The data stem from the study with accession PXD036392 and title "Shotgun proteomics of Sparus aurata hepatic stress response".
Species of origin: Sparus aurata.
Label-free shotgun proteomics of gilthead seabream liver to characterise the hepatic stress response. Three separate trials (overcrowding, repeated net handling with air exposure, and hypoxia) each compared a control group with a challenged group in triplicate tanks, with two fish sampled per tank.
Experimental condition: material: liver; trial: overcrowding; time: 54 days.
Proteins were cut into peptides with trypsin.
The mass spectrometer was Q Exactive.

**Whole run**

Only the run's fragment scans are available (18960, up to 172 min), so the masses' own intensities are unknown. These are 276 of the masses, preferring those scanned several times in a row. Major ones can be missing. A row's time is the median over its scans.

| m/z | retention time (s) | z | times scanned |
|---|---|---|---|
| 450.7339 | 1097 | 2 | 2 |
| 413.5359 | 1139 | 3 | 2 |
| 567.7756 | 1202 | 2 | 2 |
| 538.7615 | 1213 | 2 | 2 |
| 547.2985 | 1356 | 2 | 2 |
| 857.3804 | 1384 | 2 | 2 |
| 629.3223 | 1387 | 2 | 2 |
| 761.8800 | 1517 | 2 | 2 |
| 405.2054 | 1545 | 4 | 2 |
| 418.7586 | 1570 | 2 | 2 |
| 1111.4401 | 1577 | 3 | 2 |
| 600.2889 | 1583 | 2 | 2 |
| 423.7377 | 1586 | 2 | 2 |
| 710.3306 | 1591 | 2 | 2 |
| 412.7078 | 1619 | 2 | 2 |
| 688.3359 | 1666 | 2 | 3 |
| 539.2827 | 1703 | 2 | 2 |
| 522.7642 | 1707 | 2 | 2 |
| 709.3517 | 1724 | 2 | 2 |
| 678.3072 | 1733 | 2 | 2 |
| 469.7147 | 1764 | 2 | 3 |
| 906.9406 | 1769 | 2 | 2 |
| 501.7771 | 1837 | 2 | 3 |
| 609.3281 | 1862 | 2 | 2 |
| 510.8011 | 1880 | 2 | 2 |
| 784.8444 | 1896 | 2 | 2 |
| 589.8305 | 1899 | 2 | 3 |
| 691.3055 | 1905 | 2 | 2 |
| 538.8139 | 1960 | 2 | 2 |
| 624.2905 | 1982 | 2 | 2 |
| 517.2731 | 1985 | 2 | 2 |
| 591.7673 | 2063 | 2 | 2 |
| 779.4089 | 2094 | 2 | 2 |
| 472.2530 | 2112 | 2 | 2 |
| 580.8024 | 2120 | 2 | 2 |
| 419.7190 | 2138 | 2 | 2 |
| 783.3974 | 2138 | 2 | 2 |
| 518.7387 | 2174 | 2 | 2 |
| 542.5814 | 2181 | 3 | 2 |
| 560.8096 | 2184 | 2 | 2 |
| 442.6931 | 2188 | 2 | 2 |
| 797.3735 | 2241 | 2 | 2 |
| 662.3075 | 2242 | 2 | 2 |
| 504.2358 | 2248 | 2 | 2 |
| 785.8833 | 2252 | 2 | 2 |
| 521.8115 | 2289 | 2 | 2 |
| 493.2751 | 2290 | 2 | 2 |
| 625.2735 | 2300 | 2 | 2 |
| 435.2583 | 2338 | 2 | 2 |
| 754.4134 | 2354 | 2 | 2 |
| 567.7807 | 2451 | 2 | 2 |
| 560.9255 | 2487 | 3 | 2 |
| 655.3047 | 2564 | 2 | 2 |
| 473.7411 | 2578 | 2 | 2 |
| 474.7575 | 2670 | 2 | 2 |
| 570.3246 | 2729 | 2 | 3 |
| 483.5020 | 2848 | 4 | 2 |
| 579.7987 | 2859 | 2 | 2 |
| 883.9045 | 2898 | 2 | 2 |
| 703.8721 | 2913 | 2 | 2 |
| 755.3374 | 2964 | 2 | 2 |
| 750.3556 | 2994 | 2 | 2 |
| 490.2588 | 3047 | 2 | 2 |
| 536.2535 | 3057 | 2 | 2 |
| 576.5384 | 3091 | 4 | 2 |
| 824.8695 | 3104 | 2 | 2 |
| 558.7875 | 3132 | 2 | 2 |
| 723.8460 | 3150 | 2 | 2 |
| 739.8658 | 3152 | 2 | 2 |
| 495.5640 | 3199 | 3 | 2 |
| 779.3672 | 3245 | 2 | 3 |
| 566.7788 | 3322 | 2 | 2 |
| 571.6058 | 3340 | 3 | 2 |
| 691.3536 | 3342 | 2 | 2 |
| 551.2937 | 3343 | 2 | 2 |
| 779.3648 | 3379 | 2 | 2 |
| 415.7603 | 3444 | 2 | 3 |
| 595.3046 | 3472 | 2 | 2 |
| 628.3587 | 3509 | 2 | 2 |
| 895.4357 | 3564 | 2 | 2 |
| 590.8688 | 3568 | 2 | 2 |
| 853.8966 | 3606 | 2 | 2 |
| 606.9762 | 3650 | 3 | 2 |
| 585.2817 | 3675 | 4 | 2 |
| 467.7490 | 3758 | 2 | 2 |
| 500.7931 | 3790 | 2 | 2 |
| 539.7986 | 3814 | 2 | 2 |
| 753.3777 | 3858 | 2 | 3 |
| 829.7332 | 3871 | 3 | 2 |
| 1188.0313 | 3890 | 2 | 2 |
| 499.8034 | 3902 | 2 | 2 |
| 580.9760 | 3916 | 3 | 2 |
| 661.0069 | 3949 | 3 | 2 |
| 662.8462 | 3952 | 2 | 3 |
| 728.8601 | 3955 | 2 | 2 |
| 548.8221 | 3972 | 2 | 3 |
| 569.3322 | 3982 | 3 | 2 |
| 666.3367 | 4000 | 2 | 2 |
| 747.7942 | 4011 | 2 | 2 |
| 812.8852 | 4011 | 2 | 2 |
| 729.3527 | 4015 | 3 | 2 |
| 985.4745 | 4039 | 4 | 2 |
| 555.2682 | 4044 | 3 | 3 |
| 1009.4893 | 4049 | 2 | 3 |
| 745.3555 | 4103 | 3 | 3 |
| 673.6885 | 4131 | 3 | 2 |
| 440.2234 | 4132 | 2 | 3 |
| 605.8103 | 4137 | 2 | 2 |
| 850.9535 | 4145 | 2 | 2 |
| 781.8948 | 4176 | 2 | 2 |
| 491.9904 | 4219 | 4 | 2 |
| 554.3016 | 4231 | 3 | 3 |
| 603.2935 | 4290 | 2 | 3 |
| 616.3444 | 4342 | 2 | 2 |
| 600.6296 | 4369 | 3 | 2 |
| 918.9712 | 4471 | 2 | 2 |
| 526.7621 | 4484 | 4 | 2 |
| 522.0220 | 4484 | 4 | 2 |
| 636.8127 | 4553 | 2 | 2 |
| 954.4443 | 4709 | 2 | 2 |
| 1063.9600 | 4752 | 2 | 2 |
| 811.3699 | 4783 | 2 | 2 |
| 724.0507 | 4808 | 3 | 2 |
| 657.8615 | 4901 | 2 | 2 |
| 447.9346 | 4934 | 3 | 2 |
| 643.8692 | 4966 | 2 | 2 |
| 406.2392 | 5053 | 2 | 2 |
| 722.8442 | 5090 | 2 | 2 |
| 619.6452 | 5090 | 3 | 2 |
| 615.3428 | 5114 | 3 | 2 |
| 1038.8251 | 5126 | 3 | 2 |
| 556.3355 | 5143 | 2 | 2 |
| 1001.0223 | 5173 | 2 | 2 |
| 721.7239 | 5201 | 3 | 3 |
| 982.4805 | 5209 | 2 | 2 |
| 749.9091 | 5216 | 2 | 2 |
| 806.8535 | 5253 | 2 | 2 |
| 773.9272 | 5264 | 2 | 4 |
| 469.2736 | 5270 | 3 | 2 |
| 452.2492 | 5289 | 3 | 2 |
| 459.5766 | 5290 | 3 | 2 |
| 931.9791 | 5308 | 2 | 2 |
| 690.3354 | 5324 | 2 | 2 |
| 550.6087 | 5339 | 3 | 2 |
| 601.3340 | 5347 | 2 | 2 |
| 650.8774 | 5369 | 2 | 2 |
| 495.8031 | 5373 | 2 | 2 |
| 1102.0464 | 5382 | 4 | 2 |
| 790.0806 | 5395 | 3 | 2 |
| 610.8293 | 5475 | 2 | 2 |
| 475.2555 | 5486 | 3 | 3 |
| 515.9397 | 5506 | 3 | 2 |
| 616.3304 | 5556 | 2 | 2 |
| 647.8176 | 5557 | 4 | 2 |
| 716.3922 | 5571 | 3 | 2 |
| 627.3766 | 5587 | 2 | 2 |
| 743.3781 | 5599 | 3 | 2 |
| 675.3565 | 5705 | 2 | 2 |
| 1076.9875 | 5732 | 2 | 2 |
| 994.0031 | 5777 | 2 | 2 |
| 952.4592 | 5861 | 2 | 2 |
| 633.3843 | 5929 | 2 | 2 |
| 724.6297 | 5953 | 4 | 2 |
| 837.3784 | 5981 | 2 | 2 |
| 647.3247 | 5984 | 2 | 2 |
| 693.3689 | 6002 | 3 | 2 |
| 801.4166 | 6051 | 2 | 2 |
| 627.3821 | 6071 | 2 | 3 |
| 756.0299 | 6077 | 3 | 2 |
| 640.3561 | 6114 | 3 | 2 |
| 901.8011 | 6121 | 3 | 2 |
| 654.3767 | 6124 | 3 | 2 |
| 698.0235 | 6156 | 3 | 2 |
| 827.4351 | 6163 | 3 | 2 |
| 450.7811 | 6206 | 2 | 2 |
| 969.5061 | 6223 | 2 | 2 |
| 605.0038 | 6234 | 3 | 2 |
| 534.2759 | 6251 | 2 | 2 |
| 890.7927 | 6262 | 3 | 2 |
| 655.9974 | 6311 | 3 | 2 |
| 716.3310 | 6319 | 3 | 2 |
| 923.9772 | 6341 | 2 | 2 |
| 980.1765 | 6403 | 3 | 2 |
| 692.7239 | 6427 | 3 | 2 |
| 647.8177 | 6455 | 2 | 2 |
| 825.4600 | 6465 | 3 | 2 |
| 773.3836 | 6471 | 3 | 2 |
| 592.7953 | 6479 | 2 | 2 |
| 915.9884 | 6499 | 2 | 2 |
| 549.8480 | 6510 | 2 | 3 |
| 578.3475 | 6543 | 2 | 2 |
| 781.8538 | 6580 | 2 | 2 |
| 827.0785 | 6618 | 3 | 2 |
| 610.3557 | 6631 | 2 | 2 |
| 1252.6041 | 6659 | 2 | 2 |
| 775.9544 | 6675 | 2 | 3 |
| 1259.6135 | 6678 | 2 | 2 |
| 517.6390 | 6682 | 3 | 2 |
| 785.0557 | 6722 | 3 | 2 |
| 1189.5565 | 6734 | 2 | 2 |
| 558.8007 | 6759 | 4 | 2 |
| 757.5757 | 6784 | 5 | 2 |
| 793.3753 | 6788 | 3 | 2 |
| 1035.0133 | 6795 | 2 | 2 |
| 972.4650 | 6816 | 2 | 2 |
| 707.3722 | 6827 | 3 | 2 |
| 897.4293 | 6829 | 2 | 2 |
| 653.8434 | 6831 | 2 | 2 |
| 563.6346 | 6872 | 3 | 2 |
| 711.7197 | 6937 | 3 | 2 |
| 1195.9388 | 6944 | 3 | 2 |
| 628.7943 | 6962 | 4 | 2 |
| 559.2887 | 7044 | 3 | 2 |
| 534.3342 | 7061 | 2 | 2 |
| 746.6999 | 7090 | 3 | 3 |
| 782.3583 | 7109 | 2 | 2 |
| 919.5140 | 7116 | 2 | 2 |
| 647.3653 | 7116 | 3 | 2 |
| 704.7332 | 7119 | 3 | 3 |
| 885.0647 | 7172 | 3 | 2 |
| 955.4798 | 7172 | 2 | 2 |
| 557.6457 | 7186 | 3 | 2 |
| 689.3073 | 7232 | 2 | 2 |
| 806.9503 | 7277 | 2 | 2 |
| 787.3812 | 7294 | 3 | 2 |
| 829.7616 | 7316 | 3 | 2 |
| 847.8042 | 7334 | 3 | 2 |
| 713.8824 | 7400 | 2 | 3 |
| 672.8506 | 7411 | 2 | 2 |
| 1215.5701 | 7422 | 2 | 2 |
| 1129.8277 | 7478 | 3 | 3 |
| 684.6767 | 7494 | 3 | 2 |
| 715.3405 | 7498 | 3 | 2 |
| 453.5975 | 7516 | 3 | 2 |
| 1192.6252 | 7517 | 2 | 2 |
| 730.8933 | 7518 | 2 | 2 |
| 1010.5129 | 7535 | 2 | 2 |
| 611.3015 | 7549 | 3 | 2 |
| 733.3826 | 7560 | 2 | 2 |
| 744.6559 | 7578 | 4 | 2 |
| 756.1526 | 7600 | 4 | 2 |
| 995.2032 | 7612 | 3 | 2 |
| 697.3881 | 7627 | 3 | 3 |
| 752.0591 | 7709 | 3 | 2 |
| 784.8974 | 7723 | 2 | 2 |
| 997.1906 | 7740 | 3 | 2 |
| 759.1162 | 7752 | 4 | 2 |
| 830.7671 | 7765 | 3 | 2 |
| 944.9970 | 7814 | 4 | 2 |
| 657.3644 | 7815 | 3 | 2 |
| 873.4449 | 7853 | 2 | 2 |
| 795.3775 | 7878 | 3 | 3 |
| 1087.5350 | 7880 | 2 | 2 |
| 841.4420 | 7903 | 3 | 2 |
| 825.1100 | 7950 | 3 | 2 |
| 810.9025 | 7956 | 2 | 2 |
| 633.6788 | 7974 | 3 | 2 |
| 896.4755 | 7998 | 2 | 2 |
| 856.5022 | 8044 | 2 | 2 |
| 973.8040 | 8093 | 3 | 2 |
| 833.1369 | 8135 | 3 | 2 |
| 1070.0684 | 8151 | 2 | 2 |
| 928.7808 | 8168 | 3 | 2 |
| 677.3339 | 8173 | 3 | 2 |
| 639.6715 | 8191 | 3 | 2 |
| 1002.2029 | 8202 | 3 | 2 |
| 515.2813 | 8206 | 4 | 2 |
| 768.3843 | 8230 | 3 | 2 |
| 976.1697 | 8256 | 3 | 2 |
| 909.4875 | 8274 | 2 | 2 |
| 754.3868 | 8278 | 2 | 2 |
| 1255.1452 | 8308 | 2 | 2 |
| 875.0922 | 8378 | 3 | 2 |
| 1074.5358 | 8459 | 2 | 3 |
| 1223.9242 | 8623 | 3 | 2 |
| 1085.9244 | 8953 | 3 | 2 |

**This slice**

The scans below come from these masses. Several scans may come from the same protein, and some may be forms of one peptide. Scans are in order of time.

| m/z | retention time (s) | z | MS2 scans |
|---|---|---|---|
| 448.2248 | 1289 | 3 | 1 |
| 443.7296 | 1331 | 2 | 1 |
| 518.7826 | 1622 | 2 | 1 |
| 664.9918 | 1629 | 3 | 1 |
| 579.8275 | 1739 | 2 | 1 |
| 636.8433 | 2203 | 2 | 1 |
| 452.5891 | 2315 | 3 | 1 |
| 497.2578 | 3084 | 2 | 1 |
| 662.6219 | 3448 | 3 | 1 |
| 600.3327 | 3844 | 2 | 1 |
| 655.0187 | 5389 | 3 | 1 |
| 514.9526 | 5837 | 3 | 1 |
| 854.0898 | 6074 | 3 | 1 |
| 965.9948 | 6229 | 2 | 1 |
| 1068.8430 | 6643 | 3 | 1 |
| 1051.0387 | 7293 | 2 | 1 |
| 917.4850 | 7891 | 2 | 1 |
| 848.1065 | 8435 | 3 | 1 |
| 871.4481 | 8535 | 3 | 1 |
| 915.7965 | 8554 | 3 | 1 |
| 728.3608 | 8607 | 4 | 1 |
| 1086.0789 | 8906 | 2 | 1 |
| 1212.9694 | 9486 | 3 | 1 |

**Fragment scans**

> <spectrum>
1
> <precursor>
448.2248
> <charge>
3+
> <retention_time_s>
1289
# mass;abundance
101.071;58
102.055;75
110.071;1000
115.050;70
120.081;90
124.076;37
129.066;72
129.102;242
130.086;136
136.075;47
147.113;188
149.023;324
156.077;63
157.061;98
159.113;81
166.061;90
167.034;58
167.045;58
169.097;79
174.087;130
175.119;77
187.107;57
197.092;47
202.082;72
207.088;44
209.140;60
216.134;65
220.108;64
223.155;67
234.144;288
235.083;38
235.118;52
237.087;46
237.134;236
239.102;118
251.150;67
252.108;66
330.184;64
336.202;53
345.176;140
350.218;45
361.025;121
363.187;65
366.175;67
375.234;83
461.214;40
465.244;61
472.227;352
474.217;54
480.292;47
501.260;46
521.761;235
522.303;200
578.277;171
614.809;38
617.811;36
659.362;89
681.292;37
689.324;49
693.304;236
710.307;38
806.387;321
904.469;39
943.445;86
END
Peaks accounted for:
mz,ion
101.071,imm(Q)
102.055,imm(E)
110.071,imm(H)
129.102,y1-H2O+
130.086,y1-NH3+
147.113,y1+
159.113,internal-SV-CO
169.097,internal-SV-H2O
174.087,a2+
187.107,internal-SV
202.082,b2+
209.140,internal-VH-CO
216.134,y2-H2O+
223.155,internal-HL-CO
234.144,y2+
237.134,internal-VH
251.150,internal-HL
336.202,internal-VVH
345.176,y3-H2O+
350.218,internal-VHL
363.187,y3+
366.175,internal-HLD
465.244,internal-VHLD
472.227,y8++
474.217,y4-NH3+
521.761,y9++
578.277,y5+
614.809,y11++
693.304,y6+
806.387,y7+
943.445,y8+
Best hit: NSVVHLDSQESK
Confidence: 0.99
Source protein: Nipsnap homolog 3A (C. elegans) (NIPSNAP3B, A0A671TW62)

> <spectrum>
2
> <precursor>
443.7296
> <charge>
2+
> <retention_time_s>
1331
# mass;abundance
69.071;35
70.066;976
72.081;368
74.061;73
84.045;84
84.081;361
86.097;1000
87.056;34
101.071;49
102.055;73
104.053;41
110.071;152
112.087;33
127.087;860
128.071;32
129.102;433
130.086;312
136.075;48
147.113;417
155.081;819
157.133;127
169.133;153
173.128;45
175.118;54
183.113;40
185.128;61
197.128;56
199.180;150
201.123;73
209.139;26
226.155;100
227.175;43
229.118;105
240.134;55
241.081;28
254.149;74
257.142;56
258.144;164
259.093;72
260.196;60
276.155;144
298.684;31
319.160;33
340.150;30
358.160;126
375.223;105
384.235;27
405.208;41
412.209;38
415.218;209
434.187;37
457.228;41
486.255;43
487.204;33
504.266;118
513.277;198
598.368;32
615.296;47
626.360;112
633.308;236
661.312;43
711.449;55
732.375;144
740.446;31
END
Peaks accounted for:
mz,ion
70.066,imm(P)
72.081,imm(V)
84.045,imm(E-H2O)
84.081,imm(K-NH3)
102.055,imm(E)
127.087,a2+
129.102,y1-H2O+
130.086,y1-NH3+
147.113,y1+
155.081,b2+
169.133,internal-PV-CO
197.128,internal-PV
201.123,internal-VE-CO
226.155,a3+
229.118,internal-VE
241.081,internal-EE-H2O
254.149,b3+
258.144,y2-H2O+
259.093,internal-EE
276.155,y2+
340.150,internal-VEE-H2O
358.160,internal-VEE
375.223,y3+
415.218,y7++
457.228,internal-VEEV
486.255,y4-H2O+
487.204,internal-EEVE
504.266,y4+
615.296,y5-H2O+
633.308,y5+
732.375,y6+
Best hit: GPVEEVEK
Confidence: 0.99
Source protein: Vigilin (HDLBP, A0A671VJ82)

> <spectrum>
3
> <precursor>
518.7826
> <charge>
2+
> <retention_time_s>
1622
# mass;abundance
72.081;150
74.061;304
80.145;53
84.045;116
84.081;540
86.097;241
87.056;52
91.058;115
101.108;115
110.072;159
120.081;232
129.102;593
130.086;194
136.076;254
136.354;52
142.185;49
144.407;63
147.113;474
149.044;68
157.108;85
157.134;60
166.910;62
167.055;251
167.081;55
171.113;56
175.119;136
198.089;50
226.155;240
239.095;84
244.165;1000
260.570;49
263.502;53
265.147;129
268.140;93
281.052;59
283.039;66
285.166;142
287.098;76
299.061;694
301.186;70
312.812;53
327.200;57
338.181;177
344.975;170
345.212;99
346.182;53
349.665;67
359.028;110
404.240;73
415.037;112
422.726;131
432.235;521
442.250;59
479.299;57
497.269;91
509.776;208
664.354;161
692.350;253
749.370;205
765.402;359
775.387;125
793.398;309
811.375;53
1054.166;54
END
Peaks accounted for:
mz,ion
74.061,imm(T)
84.045,imm(Q-NH3)
84.081,imm(K-NH3)
101.108,imm(K)
120.081,imm(F)
129.102,y1-H2O+
130.086,y1-NH3+
136.076,imm(Y)
147.113,y1+
226.155,y2-H2O+
244.165,y2+
265.147,b4++
268.140,b2-NH3+
285.166,b2+
327.200,y3-H2O+
345.212,y3+
404.240,a3+
432.235,b3+
509.776,parent-H2O++
664.354,a5+
692.350,b5+
765.402,a6+
775.387,b6-H2O+
793.398,b6+
Best hit: RQFPYTPK
Confidence: 0.99
Source protein: 2-iminobutanoate/2-iminopropanoate deaminase (RIDA, A0A671U0Y2)

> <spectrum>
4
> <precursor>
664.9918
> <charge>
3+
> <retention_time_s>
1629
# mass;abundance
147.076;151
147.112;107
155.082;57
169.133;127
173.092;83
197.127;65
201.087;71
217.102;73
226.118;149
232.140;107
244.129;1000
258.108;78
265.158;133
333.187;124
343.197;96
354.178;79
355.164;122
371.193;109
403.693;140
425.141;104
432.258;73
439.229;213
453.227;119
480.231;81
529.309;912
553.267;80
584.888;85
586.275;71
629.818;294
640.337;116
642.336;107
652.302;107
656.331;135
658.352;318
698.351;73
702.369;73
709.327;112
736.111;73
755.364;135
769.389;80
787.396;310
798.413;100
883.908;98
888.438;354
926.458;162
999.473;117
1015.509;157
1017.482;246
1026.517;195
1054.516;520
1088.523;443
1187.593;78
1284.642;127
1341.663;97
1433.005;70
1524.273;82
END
Peaks accounted for:
mz,ion
147.112,y1+
403.693,y6++
432.258,y3+
453.227,y7++
698.351,y11++
888.438,y7-NH3+
1088.523,b9+
1187.593,b10+
Best hit: ELHFANM(ox)KTVDC(cam)VERK
Confidence: 0.50
Source protein: Pleckstrin homology-like domain, family A, member 1 (PHLDA1, A0A671YLM3), if the peptide is right

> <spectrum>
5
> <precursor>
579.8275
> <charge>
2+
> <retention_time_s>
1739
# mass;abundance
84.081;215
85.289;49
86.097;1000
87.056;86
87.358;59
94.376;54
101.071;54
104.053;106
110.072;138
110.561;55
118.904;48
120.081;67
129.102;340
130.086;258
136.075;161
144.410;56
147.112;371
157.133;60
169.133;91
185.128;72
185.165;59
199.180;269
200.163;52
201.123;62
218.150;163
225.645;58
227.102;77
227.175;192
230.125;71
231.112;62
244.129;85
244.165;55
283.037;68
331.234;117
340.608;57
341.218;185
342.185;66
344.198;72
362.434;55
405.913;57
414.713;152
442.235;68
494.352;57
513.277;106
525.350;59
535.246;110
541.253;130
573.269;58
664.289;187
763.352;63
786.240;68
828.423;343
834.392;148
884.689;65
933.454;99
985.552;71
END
Peaks accounted for:
mz,ion
84.081,imm(K-NH3)
86.097,imm(L/I)
129.102,y1-H2O+
130.086,y1-NH3+
147.112,y1+
157.133,a2+
185.128,b2+
201.123,y2-NH3+
218.150,y2+
331.234,y3+
414.713,b8++
513.277,b5+
828.423,b8+
Best hit: IARGDVTDLAK
Confidence: 0.99
Source protein: Si:ch211-153b23.5 (si:ch211-153b23.5, A0A671W9C1)

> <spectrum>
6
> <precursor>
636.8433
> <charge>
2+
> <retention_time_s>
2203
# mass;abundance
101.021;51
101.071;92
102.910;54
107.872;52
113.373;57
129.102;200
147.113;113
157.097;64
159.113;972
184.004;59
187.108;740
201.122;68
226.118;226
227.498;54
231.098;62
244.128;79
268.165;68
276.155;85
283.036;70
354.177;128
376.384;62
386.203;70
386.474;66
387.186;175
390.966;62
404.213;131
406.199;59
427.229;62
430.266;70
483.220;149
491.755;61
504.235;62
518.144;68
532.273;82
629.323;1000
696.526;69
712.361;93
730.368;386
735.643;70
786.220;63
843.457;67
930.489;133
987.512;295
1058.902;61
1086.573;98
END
Peaks accounted for:
mz,ion
101.071,imm(Q)
129.102,y1-H2O+
147.113,y1+
157.097,internal-VG
159.113,a2+
187.108,b2+
201.122,internal-SI
226.118,internal-PQ
244.128,internal-VGS
268.165,b3-H2O+
276.155,y2+
354.177,internal-PQQ
386.203,y3-H2O+
387.186,y3-NH3+
404.213,y3+
483.220,internal-PQQE
532.273,y4+
629.323,y5+
712.361,y6-H2O+
730.368,y6+
843.457,y7+
930.489,y8+
987.512,y9+
1086.573,y10+
Best hit: SVVGSITPQQEK
Confidence: 0.99
Source protein: ATP synthase subunit b (ATP5PB, A0A671TKW0)

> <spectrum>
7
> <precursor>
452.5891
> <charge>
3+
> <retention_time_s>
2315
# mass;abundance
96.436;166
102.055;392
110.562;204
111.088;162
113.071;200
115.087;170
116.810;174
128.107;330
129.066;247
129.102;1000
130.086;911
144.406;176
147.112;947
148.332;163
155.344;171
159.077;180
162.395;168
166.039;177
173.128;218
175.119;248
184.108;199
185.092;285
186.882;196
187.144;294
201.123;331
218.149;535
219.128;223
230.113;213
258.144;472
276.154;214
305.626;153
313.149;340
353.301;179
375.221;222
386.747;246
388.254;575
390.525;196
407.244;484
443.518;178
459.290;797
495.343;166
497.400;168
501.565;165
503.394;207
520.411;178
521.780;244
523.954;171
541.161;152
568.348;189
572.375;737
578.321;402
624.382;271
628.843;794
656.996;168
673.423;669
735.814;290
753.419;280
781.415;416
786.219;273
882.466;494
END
Relative to scan 2, the neutral mass is about 469.30 Da heavier. Shared peaks include that scan's y1+, y2+ and y3+. Shifted by that mass: that scan's b2+ to 624.382 (b6+ here).
Peaks accounted for:
mz,ion
102.055,imm(E)
129.102,y1-H2O+
130.086,y1-NH3+
147.112,y1+
173.128,a2+
201.123,b2+
258.144,y2-H2O+
276.154,y2+
375.221,y3+
521.780,y9++
578.321,y10++
624.382,b6+
628.843,y11++
Best hit: VTIRGPVEEVEK
Confidence: 0.99
Source protein: Vigilin (HDLBP, A0A671VJ82)

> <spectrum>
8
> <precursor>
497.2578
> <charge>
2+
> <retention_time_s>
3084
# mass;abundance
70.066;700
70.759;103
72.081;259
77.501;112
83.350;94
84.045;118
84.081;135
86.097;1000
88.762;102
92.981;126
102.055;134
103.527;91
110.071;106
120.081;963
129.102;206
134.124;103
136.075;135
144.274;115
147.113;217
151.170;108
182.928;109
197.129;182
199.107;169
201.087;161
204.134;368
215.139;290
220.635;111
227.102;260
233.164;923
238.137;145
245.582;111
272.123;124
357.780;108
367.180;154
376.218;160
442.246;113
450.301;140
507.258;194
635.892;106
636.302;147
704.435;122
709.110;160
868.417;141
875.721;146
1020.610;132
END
Peaks accounted for:
mz,ion
70.066,imm(P)
84.045,imm(E-H2O)
84.081,imm(K-NH3)
86.097,imm(L/I)
102.055,imm(E)
120.081,imm(F)
129.102,y1-H2O+
147.113,y1+
199.107,internal-PE-CO
204.134,y2+
227.102,internal-PE
233.164,a2+
367.180,y7++
376.218,y4+
507.258,y5+
636.302,y6+
Best hit: FIPEMTAGK
Confidence: 0.95
Source protein: Long-chain specific acyl-CoA dehydrogenase, mitochondrial (ACADL, A0A671WYB1)

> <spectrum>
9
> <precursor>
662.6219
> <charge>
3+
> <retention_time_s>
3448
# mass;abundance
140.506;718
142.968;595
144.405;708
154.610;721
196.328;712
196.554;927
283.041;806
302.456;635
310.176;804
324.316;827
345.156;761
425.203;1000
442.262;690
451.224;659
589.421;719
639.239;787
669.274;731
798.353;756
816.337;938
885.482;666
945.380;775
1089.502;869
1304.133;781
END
Peaks accounted for:
mz,ion
310.176,y2+
425.203,y3+
669.274,y5+
816.337,y6+
945.380,y7+
Best hit: NHFTVAQNEEFDEDYK
Confidence: 0.90
Source protein: Sulfotransferase (LOC115584909, A0A671VM62)

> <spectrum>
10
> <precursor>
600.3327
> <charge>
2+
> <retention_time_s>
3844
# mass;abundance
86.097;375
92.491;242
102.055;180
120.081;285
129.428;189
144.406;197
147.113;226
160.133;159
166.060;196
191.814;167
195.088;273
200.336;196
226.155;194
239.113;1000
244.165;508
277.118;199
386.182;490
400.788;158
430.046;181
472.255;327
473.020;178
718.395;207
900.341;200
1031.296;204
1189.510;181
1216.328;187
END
Peaks accounted for:
mz,ion
120.081,imm(F)
147.113,y1+
226.155,y2-H2O+
239.113,b2+
244.165,y2+
386.182,b3+
472.255,internal-FPVQ
Best hit: THFPVQFVPK
Confidence: 0.90
Source protein: Sulfotransferase (LOC115584909, A0A671VM62)

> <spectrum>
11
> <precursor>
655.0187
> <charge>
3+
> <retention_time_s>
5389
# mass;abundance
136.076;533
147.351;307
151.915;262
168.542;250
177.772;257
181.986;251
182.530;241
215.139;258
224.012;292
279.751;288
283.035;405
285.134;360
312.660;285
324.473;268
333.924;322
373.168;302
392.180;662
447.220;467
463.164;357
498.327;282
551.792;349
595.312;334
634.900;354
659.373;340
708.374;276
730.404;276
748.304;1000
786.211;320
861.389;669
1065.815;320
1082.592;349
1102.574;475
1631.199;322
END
Peaks accounted for:
mz,ion
136.076,imm(Y)
392.180,b3+
551.792,y10++
595.312,y11++
1102.574,y10+
Best hit: LYDILGVSPSASENELKK
Confidence: 0.60
Source protein: DnaJ homolog subfamily A member 2 (DNAJA2, A0A671VM37), if the peptide is right

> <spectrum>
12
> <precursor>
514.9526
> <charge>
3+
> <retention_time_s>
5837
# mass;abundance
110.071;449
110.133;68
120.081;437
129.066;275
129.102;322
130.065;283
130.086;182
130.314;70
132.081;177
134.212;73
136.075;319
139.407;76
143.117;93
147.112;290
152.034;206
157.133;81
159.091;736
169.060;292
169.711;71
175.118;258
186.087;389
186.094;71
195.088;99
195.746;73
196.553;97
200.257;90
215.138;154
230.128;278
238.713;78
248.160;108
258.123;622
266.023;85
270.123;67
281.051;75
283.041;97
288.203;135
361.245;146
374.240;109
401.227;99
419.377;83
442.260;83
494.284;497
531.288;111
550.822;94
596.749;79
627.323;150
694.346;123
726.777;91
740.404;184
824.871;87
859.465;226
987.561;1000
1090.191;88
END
Peaks accounted for:
mz,ion
120.081,imm(F)
129.102,y1-H2O+
130.086,y1-NH3+
147.112,y1+
159.091,imm(W)
169.060,b2-NH3+
186.087,b2+
248.160,y2+
361.245,y3+
401.227,internal-PFR
494.284,y8++
550.822,y9++
627.323,internal-PFRPE
740.404,internal-PFRPEL
987.561,y8+
Best hit: GQWAIPFRPELTK
Confidence: 0.99
Source protein: a variant or close relative of Thyroxine-binding globulin (LOC115581111, A0A671VW10)

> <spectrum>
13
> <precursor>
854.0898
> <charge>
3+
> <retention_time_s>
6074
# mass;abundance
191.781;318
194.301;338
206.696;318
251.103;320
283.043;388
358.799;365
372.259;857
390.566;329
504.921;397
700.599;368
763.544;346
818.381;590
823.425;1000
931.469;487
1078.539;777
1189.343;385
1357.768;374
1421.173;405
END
Peaks accounted for:
mz,ion
372.259,y3+
818.381,y7+
823.425,b8+
931.469,y8+
1078.539,y9+
Best hit: VPEAQLGQPNDYGLFLSDEDPKK
Confidence: 0.60
Source protein: Talin 1 (TLN1, A0A671YDV1), if the peptide is right

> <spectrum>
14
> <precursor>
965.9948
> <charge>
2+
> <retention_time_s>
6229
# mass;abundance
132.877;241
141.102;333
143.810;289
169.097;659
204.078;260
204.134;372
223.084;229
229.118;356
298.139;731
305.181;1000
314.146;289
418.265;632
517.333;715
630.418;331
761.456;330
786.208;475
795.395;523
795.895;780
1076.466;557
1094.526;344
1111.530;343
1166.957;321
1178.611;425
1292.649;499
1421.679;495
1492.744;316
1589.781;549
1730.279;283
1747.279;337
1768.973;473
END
Peaks accounted for:
mz,ion
141.102,internal-PA-CO
169.097,internal-PA
204.134,y2+
229.118,b2+
298.139,internal-PAE
305.181,y3+
418.265,y4+
517.333,y5+
630.418,y6+
761.456,y7+
795.395,y15++
795.895,y15++ isotope
1178.611,y11+
1292.649,y12+
1421.679,y13+
1589.781,y15+
Best hit: IDLPAENSNSEMIVITGK
Confidence: 0.99
Source protein: Vigilin (HDLBP, A0A671VJ82)

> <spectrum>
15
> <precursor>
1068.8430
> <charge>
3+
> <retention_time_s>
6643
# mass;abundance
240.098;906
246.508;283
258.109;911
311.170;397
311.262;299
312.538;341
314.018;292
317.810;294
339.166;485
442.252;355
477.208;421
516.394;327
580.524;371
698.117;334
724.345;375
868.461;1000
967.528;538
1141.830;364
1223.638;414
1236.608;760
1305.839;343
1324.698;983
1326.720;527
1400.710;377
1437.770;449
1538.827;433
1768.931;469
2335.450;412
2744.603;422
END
Peaks accounted for:
mz,ion
240.098,b2-H2O+
258.109,b2+
339.166,b3-H2O+
868.461,y7+
967.528,y8+
1223.638,y10+
1236.608,y21++
1324.698,y11+
1437.770,y12+
1538.827,y13+
Best hit: EQVSSMASQTEQMQTTITQQVSQIQQHK
Confidence: 0.90
Source protein: General vesicular transport factor p115 (USO1, A0A671WUZ8)

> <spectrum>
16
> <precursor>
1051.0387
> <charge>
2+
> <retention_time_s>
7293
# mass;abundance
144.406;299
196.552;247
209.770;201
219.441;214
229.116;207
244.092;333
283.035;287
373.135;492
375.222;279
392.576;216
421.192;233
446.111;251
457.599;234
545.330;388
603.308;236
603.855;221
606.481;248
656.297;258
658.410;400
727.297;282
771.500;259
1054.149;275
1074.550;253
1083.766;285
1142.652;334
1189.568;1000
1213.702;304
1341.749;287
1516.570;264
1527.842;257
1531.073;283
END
Peaks accounted for:
mz,ion
373.135,b4-NH3+
375.222,y3+
545.330,y5+
658.410,y6+
771.500,y7+
1142.652,y11+
1213.702,y12+
1341.749,y14+
Best hit: SQSSGAGGQGAAGGAWIIGIVEK
Confidence: 0.90
Source protein: selenide, water dikinase (SEPHS2, A0A671TV49)

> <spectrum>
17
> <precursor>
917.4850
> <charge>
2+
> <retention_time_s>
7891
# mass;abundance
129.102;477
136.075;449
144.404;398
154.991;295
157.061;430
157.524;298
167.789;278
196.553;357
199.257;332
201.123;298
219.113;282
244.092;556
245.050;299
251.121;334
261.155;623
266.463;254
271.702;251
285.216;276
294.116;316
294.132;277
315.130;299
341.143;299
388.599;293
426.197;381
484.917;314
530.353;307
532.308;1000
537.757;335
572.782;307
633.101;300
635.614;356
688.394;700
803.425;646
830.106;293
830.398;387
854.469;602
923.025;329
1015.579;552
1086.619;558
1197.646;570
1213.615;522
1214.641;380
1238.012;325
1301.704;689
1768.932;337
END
Peaks accounted for:
mz,ion
129.102,y1-H2O+
157.061,b2-H2O+
244.092,b3-H2O+
261.155,y3+
315.130,b4-H2O+
532.308,y6+
688.394,y8+
803.425,y9+
1015.579,y11+
1086.619,y12+
1197.646,y13-NH3+
1301.704,y14+
Best hit: SSSASLSQAVLDGVSALGGK
Confidence: 0.90
Source protein: Phosphoacetylglucosamine mutase (PGM3, A0A671X0C9)

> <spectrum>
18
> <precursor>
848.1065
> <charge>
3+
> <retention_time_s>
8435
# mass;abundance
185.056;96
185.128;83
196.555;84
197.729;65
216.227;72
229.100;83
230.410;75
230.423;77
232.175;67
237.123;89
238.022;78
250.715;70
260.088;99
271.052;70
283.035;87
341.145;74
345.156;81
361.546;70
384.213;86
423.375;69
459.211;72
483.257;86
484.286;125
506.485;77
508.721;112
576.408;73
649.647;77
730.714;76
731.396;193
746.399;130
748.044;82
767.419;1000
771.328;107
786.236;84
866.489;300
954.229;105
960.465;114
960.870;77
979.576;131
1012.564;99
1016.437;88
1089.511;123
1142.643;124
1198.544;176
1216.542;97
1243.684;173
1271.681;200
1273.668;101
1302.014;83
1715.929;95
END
Peaks accounted for:
mz,ion
185.128,b2+
384.213,y6++
484.286,y4+
767.419,y6+
866.489,y7+
979.576,y8+
1142.643,y9+
1243.684,y10+
Best hit: AIPMLTSQDNEVTYLVPWSHLK
Confidence: 0.90
Source protein: Nipsnap homolog 3A (C. elegans) (NIPSNAP3B, A0A671TW62)

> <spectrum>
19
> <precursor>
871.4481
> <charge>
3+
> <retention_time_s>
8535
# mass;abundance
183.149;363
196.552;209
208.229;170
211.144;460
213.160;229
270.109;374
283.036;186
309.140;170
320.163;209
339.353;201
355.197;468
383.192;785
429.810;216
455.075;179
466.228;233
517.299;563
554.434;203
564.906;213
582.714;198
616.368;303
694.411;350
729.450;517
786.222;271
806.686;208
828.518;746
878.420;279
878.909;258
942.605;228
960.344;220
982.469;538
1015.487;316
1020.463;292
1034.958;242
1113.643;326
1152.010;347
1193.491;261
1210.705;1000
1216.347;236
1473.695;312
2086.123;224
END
Peaks accounted for:
mz,ion
270.109,internal-PGD
383.192,internal-PGVE
517.299,y4+
616.368,y5+
729.450,y6+
828.518,y7+
1020.463,b10+
1113.643,y10+
1210.705,y11+
Best hit: ITFSGEADQAPGVEPGDIVLVLQEK
Confidence: 0.90
Source protein: DnaJ homolog subfamily A member 2 (DNAJA2, A0A671VM37)

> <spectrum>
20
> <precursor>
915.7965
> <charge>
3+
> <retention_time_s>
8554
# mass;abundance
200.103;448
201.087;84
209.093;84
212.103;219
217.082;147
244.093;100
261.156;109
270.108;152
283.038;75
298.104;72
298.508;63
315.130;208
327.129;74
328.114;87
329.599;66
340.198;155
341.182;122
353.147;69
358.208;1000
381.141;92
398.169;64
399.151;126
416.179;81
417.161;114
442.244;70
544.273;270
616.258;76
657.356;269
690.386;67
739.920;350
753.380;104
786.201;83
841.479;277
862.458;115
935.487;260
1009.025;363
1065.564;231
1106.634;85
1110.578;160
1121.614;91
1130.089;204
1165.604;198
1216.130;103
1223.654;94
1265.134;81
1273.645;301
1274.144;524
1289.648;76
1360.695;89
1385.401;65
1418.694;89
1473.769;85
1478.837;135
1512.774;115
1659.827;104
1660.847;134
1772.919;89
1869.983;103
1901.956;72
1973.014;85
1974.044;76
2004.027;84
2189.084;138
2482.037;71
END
Peaks accounted for:
mz,ion
200.103,b2+
201.087,internal-AE
212.103,internal-PN
217.082,internal-DT
244.093,internal-QD
261.156,y2+
270.108,internal-PGD
298.104,b3-NH3+
315.130,b3+
340.198,y3-H2O+
341.182,y3-NH3+
358.208,y3+
398.169,b4-H2O+
399.151,b4-NH3+
416.179,b4+
417.161,internal-DTAE
544.273,y5+
616.258,b6+
657.356,y6+
690.386,y13++
739.920,y14++
841.479,y8+
935.487,y17++
1009.025,y18++
1065.564,y19++
1110.578,y11+
1165.604,y21++
1216.130,y22++
1223.654,y12+
1265.134,y23-NH3++
1273.645,y23++
1274.144,y23++ isotope
1478.837,y14+
1869.983,y17+
Best hit: AQDTAELFFEDVRLPGDAILGEPNK
Confidence: 0.99
Source protein: Long-chain specific acyl-CoA dehydrogenase, mitochondrial (ACADL, A0A671WYB1)

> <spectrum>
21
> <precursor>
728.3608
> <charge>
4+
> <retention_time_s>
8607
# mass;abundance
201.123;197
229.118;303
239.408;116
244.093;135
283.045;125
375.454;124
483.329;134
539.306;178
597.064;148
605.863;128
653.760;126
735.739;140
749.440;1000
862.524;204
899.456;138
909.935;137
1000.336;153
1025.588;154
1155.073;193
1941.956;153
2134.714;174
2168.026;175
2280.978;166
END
Peaks accounted for:
mz,ion
201.123,a2+
229.118,b2+
244.093,internal-EN
539.306,y4+
749.440,y6+
862.524,y7+
1025.588,y8+
Best hit: LDSSSIYDELRENFSEYLPLHVQR
Confidence: 0.60
Source protein: Tripeptidyl-peptidase 2 (TPP2, A0A671TKE1), if the peptide is right

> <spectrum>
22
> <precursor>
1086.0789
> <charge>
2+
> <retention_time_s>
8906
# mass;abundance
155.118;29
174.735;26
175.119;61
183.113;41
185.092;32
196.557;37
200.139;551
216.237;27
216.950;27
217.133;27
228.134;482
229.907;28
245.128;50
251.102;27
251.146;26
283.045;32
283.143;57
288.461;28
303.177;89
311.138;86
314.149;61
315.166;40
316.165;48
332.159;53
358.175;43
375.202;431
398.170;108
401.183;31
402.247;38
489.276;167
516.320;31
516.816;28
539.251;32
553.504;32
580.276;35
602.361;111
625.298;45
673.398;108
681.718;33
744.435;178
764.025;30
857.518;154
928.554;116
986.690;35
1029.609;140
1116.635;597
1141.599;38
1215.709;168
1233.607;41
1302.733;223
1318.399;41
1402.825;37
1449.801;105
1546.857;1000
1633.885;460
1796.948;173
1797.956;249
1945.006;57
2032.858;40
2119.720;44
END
Peaks accounted for:
mz,ion
175.119,y1+
185.092,internal-SP
200.139,a2+
217.133,internal-PF-CO
228.134,b2+
245.128,internal-PF
251.102,internal-YS
283.143,internal-FY-CO
303.177,y3+
311.138,internal-FY
314.149,internal-SPF-H2O
315.166,internal-SVGA
332.159,internal-SPF
358.175,b3-NH3+
375.202,b3+
398.170,internal-FYS
402.247,y4+
489.276,y5+
602.361,y6+
625.298,b5+
673.398,y7+
744.435,y8+
857.518,y9+
928.554,y10+
1029.609,y11+
1116.635,y12+
1215.709,y13+
1302.733,y14+
1449.801,y15+
1546.857,y16+
1633.885,y17+
1796.948,y18+
1797.956,y18+ isotope
Best hit: NIFYSPFSVSTALAALSVGAR
Confidence: 0.99
Source protein: Thyroxine-binding globulin (LOC115581111, A0A671VW10)

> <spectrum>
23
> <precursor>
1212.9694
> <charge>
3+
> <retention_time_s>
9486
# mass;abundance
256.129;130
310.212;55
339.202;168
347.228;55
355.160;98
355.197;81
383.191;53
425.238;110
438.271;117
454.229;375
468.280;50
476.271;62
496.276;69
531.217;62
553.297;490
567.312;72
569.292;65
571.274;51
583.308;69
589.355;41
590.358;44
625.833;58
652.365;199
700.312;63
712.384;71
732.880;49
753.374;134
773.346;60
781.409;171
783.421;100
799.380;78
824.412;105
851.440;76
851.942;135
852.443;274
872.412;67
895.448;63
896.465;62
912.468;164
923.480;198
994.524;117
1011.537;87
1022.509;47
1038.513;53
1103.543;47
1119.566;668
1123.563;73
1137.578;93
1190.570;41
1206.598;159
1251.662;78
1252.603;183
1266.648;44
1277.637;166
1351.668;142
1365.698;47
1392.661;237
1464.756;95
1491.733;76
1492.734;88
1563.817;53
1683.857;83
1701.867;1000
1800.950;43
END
Peaks accounted for:
mz,ion
256.129,internal-ASP
310.212,internal-VPL
339.202,internal-PAAV
347.228,y3+
355.160,internal-DPAA
355.197,a4+
383.191,b4+
425.238,internal-PLVD
438.271,internal-PAAVV
454.229,b5+
476.271,y4+
496.276,internal-PLVDA
531.217,internal-PGNFD
553.297,b6+
567.312,internal-PAAVVE
583.308,internal-PLVDAS
589.355,y5+
652.365,b7+
781.409,b8+
852.443,b9+
923.480,b10+
994.524,b11+
1022.509,y9+
1119.566,y10+
1123.563,b12+
1206.598,y11+
1252.603,b13+
1277.637,y12+
1351.668,b14+
1392.661,y13+
1464.756,b15+
1491.733,y14+
1492.734,y14+ isotope
1563.817,b16+
1683.857,y16-H2O+
1701.867,y16+
1800.950,y17+
Best hit: VDPAAVVEAAAEEVLVTATVPLVDASPGNFDLEVTK
Confidence: 0.75

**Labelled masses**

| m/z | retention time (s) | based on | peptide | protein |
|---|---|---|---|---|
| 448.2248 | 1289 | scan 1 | NSVVHLDSQESK | NIPSNAP3B |
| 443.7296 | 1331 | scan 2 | GPVEEVEK | HDLBP |
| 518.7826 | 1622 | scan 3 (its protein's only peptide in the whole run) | RQFPYTPK | RIDA (rests on one peptide) |
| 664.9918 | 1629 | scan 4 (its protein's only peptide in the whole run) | ELHFANM(ox)KTVDC(cam)VERK (only a guess) | PHLDA1, if the peptide is right (rests on one peptide) |
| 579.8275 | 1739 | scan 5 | IARGDVTDLAK | si:ch211-153b23.5 |
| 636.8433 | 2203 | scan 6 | SVVGSITPQQEK | ATP5PB |
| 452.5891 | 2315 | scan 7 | VTIRGPVEEVEK | HDLBP |
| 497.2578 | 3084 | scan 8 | FIPEMTAGK | ACADL |
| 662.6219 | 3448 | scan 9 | NHFTVAQNEEFDEDYK | Sulfotransferase (A0A671VM62) |
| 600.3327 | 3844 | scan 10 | THFPVQFVPK | Sulfotransferase (A0A671VM62) |
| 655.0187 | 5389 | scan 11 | LYDILGVSPSASENELKK (uncertain) | DNAJA2, if the peptide is right |
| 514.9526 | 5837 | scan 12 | GQWAIPFRPELTK | a variant or close relative of Thyroxine-binding globulin (A0A671VW10) |
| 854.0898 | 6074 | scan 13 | VPEAQLGQPNDYGLFLSDEDPKK (uncertain) | TLN1, if the peptide is right |
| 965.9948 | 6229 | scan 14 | IDLPAENSNSEMIVITGK | HDLBP |
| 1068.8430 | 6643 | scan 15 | EQVSSMASQTEQMQTTITQQVSQIQQHK | USO1 |
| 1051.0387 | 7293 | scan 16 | SQSSGAGGQGAAGGAWIIGIVEK | SEPHS2 |
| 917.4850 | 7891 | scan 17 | SSSASLSQAVLDGVSALGGK | PGM3 |
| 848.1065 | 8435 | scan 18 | AIPMLTSQDNEVTYLVPWSHLK | NIPSNAP3B |
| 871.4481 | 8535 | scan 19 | ITFSGEADQAPGVEPGDIVLVLQEK | DNAJA2 |
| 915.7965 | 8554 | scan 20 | AQDTAELFFEDVRLPGDAILGEPNK | ACADL |
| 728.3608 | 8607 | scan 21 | LDSSSIYDELRENFSEYLPLHVQR (uncertain) | TPP2, if the peptide is right |
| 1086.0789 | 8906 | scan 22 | NIFYSPFSVSTALAALSVGAR | Thyroxine-binding globulin (A0A671VW10) |
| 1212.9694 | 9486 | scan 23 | VDPAAVVEAAAEEVLVTATVPLVDASPGNFDLEVTK (uncertain) | - |

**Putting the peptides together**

- Scans 1 and 18: 2 peptides of Nipsnap homolog 3A (C. elegans) (NIPSNAP3B, A0A671TW62). These scans cover residues 119-140 and 228-239 of its 250 residues.
- Scans 2, 7 and 14: 3 peptides of Vigilin (HDLBP, A0A671VJ82). These scans cover residues 619-636 and 704-715 of its 1274 residues.
- Scans 8 and 20: 2 peptides of Long-chain specific acyl-CoA dehydrogenase, mitochondrial (ACADL, A0A671WYB1). These scans cover residues 159-167 and 257-281 of its 432 residues.
- Scans 9 and 10: 2 peptides of Sulfotransferase (LOC115584909, A0A671VM62). These scans cover residues 121-130 and 279-294 of its 308 residues.
- Scans 12 and 22: 2 peptides of Thyroxine-binding globulin (LOC115581111, A0A671VW10) or of its close relatives.